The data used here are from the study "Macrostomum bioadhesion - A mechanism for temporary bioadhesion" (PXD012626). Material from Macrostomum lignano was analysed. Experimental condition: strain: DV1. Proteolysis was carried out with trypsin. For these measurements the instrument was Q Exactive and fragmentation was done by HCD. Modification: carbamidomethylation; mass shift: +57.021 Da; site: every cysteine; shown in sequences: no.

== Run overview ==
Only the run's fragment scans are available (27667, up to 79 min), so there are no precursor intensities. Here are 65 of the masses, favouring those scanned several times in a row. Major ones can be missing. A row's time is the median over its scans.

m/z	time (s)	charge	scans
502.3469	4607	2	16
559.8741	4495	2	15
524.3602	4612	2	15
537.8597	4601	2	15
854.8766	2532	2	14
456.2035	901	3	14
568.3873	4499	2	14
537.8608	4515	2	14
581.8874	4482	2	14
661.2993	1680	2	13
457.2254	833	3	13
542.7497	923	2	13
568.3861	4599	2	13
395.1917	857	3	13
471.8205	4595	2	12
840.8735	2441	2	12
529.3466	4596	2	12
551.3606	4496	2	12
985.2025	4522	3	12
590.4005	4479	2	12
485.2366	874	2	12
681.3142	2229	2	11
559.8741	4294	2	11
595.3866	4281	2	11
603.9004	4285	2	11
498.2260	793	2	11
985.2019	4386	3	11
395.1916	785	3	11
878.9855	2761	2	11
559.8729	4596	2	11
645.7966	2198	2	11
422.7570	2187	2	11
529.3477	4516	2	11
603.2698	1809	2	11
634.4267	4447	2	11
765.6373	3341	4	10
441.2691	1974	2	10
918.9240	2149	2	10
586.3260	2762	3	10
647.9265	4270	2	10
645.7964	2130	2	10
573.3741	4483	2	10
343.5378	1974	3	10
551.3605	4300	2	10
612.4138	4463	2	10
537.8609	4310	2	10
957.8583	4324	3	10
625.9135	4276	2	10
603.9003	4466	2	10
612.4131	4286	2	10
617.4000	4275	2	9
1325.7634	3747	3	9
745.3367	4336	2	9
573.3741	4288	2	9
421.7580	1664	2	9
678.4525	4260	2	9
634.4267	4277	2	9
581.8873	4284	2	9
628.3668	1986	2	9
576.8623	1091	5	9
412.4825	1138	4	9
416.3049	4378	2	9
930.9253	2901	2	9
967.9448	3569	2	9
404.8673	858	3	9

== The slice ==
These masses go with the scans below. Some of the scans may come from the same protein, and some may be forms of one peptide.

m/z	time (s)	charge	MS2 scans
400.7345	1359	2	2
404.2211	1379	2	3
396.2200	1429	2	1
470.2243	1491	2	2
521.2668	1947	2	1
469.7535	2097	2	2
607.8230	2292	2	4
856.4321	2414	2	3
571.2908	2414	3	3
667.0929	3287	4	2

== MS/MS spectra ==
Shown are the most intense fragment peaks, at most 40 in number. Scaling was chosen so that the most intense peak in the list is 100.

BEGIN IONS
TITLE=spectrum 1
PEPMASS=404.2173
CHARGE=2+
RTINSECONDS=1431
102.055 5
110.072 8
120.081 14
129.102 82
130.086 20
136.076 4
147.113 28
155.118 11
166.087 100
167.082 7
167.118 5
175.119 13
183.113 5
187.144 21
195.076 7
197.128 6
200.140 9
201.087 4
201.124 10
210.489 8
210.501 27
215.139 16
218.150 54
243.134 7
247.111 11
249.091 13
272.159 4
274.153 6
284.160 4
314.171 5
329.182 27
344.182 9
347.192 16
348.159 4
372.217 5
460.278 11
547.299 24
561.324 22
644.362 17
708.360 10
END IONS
Putative peptide: VM[Oxidation]TLEAK, 99%
Annotated peaks: 129.102 y1-H2O, 218.150 y2, 147.113 y1, 329.182 y3-H2O, 561.324 y5, 130.086 y1-NH3, 644.362 y6-CH4SO, 347.192 y3, 460.278 y4, 247.111 b2, 708.360 y6, 201.124 y2-NH3, 200.140 y2-H2O, 344.182 int TLE, 102.055 immonium E, 372.217 precursor-CH4SO++, 314.171 int LEA, 183.113 b2-CH4SO, 272.159 y5-H2O++, 284.160 b3-CH4SO, 348.159 b3

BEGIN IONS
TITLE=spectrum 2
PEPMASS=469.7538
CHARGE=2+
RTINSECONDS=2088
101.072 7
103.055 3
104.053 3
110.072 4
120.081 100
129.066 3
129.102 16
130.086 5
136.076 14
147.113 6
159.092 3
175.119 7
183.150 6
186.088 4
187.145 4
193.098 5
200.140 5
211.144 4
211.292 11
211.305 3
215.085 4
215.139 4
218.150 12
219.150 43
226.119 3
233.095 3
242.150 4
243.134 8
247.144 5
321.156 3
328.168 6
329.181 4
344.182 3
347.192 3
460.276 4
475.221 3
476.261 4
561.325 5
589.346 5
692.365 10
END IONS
Against scan 1, the neutral mass is about 131.07 Da heavier. The peaks in common include scan 1's y1, y2, y3, y4 and y5.
Putative peptide: FVMTLEAK, 99%
Annotated peaks: 120.081 immonium F, 219.150 a2, 129.102 y1-H2O, 218.150 y2, 692.365 y6, 243.134 int LE, 147.113 y1, 247.144 b2, 561.325 y5, 200.140 y2-H2O, 130.086 y1-NH3, 329.181 y3-H2O, 215.139 int TL, 187.145 int TL-CO, 215.085 int MT-H2O, 460.276 y4, 233.095 int MT, 104.053 immonium M, 347.192 y3, 475.221 int MTLE, 344.182 int TLE

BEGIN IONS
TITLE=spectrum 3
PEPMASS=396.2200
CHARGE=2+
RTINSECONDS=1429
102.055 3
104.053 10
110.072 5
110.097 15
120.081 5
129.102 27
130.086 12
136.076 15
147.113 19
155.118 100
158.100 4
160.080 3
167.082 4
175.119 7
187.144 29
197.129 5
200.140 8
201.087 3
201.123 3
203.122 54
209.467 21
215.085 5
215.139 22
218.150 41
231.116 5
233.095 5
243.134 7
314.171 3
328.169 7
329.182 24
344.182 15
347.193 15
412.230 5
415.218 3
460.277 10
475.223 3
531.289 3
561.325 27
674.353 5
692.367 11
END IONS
Relative to scan 1, the neutral mass is about 15.99 Da lighter. Recurring here: scan 1's y1, y2, y3, y4 and y5. Moved by the same mass: that scan's b2 to 231.116, y6 to 692.367.
Putative peptide: VMTLEAK, 99%
Annotated peaks: 203.122 a2, 218.150 y2, 187.144 int TL-CO, 129.102 y1-H2O, 561.325 y5, 329.182 y3-H2O, 215.139 int TL, 147.113 y1, 347.193 y3, 344.182 int TLE, 130.086 y1-NH3, 692.367 y6, 104.053 immonium M, 460.277 y4, 200.140 y2-H2O, 243.134 int LE, 233.095 int MT, 674.353 y6-H2O, 215.085 int MT-H2O, 197.129 int TL-H2O, 231.116 b2, 415.218 int TLEA, 314.171 int LEA, 475.223 int MTLE, 102.055 immonium E, 201.087 int EA, 201.123 y2-NH3

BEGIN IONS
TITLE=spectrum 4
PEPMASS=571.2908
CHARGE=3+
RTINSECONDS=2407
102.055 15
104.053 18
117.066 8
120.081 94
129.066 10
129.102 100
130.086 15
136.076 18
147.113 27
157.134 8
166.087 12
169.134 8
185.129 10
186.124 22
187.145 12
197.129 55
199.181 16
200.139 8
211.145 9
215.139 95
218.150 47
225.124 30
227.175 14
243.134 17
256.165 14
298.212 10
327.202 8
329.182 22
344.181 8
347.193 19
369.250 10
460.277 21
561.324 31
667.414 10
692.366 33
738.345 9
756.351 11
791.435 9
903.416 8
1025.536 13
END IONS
Relative to scan 2, this peptide measures about 773.36 Da heavier. The peaks in common include scan 2's y1, y2, y3, y4, y5 and y6.
Putative peptide: ELGSDGKSFVMTLEAK, 99%
Annotated peaks: 129.102 y1-H2O, 215.139 a2, 120.081 immonium F, 218.150 y2, 692.366 y6, 561.324 y5, 225.124 b2-H2O, 147.113 y1, 186.124 int GK, 329.182 y3-H2O, 460.277 y4, 347.193 y3, 104.053 immonium M, 243.134 b2, 102.055 a1, 130.086 y1-NH3, 1025.536 y9, 756.351 b8-H2O, 791.435 y7, 903.416 b9-H2O, 344.181 int TLE, 200.139 y2-H2O

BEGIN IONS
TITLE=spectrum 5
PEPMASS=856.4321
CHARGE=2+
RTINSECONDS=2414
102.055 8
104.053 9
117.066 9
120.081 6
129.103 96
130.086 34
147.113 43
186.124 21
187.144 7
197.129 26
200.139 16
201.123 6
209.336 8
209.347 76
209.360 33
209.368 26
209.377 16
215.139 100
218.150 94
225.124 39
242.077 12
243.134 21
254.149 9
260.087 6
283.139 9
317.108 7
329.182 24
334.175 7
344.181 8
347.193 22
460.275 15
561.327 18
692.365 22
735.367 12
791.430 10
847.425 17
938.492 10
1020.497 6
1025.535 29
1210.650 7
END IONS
The same neutral mass as scan 4, at another charge and at about the same time. The peaks in common include scan 4's y1, y2, y3, y4, y5, y6, y7 and y9.
Putative peptide: ELGSDGKSFVMTLEAK, 99%
Annotated peaks: 215.139 a2, 129.103 y1-H2O, 218.150 y2, 147.113 y1, 225.124 b2-H2O, 130.086 y1-NH3, 1025.535 y9, 329.182 y3-H2O, 692.365 y6, 347.193 y3, 186.124 int GK, 243.134 b2, 561.327 y5, 847.425 precursor-H2O++, 200.139 y2-H2O, 460.275 y4, 735.367 y14++, 242.077 int GSD-H2O, 791.430 y7, 104.053 immonium M, 344.181 int TLE, 102.055 a1, 317.108 int GSDG, 1210.650 y11, 334.175 int SFV, 120.081 immonium F, 260.087 int GSD, 1020.497 b10, 201.123 y2-NH3

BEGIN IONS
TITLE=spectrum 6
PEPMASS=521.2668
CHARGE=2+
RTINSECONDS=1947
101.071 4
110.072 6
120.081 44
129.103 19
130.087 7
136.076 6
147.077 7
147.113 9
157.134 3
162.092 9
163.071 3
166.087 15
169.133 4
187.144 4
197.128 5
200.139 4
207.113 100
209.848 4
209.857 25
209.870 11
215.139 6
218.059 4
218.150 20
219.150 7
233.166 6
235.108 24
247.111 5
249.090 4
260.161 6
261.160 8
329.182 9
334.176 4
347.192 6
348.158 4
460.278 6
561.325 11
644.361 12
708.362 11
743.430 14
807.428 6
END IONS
Against scan 1, the neutral mass is about 234.10 Da heavier. The peaks in common include scan 1's y1, y2, y3, y4, y5 and y6.
Putative peptide: SFVM[Oxidation]TLEAK, 99%
Annotated peaks: 207.113 a2, 120.081 immonium F, 235.108 b2, 218.150 y2, 129.103 y1-H2O, 743.430 y7-CH4SO, 644.361 y6-CH4SO, 561.325 y5, 708.362 y6, 147.113 y1, 329.182 y3-H2O, 130.087 y1-NH3, 347.192 y3, 460.278 y4, 807.428 y7, 215.139 int TL, 247.111 int VM[Oxidation], 197.128 int TL-H2O, 200.139 y2-H2O, 334.176 b3, 249.090 int M[Oxidation]T, 348.158 int VM[Oxidation]T, 187.144 int TL-CO

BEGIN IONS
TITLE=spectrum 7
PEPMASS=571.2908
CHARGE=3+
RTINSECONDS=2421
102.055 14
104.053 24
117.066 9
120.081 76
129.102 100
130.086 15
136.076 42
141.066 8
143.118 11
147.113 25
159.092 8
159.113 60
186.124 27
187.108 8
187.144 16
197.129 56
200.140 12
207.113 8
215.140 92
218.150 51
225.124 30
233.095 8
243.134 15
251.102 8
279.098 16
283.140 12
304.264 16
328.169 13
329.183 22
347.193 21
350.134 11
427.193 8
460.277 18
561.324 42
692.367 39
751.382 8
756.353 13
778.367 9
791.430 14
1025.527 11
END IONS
The same precursor as scan 4 and at about the same time. The peaks in common include scan 4's y1, y2, y3, y4, y5, y6, y7 and y9.
Putative peptide: ELGSDGKSFVMTLEAK, 99%
Annotated peaks: 129.102 y1-H2O, 215.140 a2, 120.081 immonium F, 218.150 y2, 561.324 y5, 692.367 y6, 225.124 b2-H2O, 186.124 int GK, 147.113 y1, 104.053 immonium M, 329.183 y3-H2O, 347.193 y3, 460.277 y4, 243.134 b2, 130.086 y1-NH3, 791.430 y7, 102.055 a1, 756.353 b8-H2O, 200.140 y2-H2O, 1025.527 y9, 233.095 int MT

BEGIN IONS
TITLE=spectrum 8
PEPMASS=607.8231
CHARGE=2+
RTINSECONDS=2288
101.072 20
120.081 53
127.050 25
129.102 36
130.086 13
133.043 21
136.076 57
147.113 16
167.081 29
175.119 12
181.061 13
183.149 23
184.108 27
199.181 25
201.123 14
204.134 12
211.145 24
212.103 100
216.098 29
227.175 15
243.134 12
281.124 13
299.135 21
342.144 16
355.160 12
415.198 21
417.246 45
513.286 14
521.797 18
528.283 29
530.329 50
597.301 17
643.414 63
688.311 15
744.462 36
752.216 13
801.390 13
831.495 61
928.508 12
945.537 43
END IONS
Putative peptide: GDPNSTIIREL, 99%
Annotated peaks: 643.414 y5, 831.495 y7, 530.329 y4, 417.246 y3, 945.537 y8, 744.462 y6, 299.135 int PNS, 521.797 y9++, 513.286 y9-NH3++, 281.124 int PNS-H2O, 928.508 y8-NH3, 243.134 y2-H2O

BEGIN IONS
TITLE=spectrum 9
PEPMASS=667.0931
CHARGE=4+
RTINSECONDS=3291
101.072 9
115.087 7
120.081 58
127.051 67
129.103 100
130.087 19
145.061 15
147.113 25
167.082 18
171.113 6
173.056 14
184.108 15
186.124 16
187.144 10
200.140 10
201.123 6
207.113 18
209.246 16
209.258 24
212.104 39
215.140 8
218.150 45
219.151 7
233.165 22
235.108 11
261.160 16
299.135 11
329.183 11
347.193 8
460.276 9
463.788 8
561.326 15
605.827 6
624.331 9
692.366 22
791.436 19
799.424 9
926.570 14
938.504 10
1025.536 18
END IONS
Compared with scan 4, the neutral mass is about 953.49 Da heavier. Shared peaks include scan 4's y1, y2, y3, y4, y5, y6, y7 and y9.
Putative peptide: GDPNSTIIRELGSDGKSFVMTLEAK, 99%
Annotated peaks: 129.103 y1-H2O, 120.081 immonium F, 218.150 y2, 147.113 y1, 692.366 y6, 130.087 y1-NH3, 791.436 y7, 1025.536 y9, 145.061 a2, 561.326 y5, 173.056 b2, 329.183 y3-H2O, 299.135 int PNS, 938.504 y8, 200.140 y2-H2O, 799.424 y22+++, 460.276 y4, 347.193 y3, 605.827 y11++, 201.123 y2-NH3

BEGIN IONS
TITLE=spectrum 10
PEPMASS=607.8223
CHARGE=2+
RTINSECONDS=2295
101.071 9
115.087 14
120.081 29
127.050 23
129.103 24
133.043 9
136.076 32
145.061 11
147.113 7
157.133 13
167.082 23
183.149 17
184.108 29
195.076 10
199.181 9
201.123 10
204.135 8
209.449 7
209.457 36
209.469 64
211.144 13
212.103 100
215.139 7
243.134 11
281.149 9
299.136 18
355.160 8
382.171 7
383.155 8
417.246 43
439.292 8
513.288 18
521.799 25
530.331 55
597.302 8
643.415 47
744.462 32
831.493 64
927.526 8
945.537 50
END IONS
Same precursor as scan 8 and at about the same time. Shared peaks include that scan's y3, y4, y5, y6, y7, y8 and y9++.
Putative peptide: GDPNSTIIREL, 99%
Annotated peaks: 831.493 y7, 530.331 y4, 945.537 y8, 643.415 y5, 417.246 y3, 744.462 y6, 521.799 y9++, 299.136 int PNS, 513.288 y9-NH3++, 145.061 a2, 243.134 y2-H2O, 927.526 y8-H2O

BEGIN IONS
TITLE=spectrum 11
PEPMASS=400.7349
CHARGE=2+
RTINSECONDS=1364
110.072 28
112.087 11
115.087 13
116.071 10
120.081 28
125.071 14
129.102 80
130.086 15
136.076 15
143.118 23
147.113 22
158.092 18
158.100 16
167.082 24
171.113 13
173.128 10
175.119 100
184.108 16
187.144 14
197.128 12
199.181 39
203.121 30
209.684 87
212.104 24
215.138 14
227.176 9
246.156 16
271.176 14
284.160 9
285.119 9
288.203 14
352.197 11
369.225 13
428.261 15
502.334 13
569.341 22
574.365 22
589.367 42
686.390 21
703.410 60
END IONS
Putative peptide: PNSTIIR, 98%
Annotated peaks: 175.119 y1, 703.410 y6, 589.367 y5, 212.104 b2, 686.390 y6-NH3, 158.092 y1-NH3, 184.108 a2, 288.203 y2, 271.176 y2-NH3, 502.334 y4, 112.087 immonium R-NH3

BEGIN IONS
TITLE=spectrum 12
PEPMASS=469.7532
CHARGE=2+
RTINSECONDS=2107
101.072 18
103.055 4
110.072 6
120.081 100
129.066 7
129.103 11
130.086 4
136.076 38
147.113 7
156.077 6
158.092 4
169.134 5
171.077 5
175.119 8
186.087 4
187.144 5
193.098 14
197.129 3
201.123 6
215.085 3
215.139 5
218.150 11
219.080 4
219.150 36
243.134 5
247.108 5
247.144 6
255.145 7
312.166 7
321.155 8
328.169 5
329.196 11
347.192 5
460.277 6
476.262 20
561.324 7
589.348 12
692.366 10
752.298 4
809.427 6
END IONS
The same precursor as scan 2 and at about the same time. The peaks in common include that scan's b2, y1, y2, y3, y4, y5 and y6.
Putative peptide: FVMTLEAK, 99%
Annotated peaks: 120.081 immonium F, 219.150 a2, 218.150 y2, 129.103 y1-H2O, 692.366 y6, 561.324 y5, 147.113 y1, 201.123 y2-NH3, 247.144 b2, 460.277 y4, 243.134 int LE, 187.144 int TL-CO, 347.192 y3, 215.139 int TL, 130.086 y1-NH3, 197.129 int TL-H2O

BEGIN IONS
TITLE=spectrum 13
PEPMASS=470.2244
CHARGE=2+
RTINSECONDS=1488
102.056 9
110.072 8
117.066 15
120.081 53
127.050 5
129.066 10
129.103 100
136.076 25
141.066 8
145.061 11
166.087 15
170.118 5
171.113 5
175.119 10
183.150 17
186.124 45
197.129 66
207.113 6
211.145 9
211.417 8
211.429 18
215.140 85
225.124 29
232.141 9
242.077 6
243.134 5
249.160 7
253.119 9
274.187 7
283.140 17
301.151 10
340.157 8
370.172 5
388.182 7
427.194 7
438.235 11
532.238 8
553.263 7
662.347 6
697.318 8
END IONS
Relative to scan 5, the neutral mass is about 772.42 Da lighter. Shared peaks include that scan's b2. Shifted by that mass: scan 5's y9 to 253.119 (y2 here), y11 to 438.235 (y4 here).
Putative peptide: ELGSDGKSF, 99%
Annotated peaks: 215.140 a2, 120.081 immonium F, 225.124 b2-H2O, 166.087 y1, 438.235 y4, 301.151 int DGK, 102.056 a1, 253.119 y2, 697.318 y7, 340.157 y7-H2O++, 553.263 y5, 388.182 int SDGK, 243.134 b2

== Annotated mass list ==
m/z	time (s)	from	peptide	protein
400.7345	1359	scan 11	PNSTIIR	FABP domain-containing protein (A0A1I8IW94)
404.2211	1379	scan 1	VM[Oxidation]TLEAK	FABP domain-containing protein (A0A1I8IW94)
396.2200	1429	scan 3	VMTLEAK	FABP domain-containing protein (A0A1I8IW94)
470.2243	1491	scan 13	ELGSDGKSF	FABP domain-containing protein (A0A1I8IW94)
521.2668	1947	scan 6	SFVM[Oxidation]TLEAK	FABP domain-containing protein (A0A1I8IW94)
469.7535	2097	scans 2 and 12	FVMTLEAK	FABP domain-containing protein (A0A1I8IW94)
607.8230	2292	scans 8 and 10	GDPNSTIIREL	FABP domain-containing protein (A0A1I8IW94)
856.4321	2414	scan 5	ELGSDGKSFVMTLEAK	FABP domain-containing protein (A0A1I8IW94)
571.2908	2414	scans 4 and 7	ELGSDGKSFVMTLEAK	FABP domain-containing protein (A0A1I8IW94)
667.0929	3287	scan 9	GDPNSTIIRELGSDGKSFVMTLEAK	FABP domain-containing protein (A0A1I8IW94)

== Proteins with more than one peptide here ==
- Scans 1, 2, 3, 4, 5, 6, 7, 8, 9, 10, 11, 12 and 13: 8 peptides of FABP domain-containing protein (A0A1I8IW94). These scans cover residues 288-312 of its 790 residues.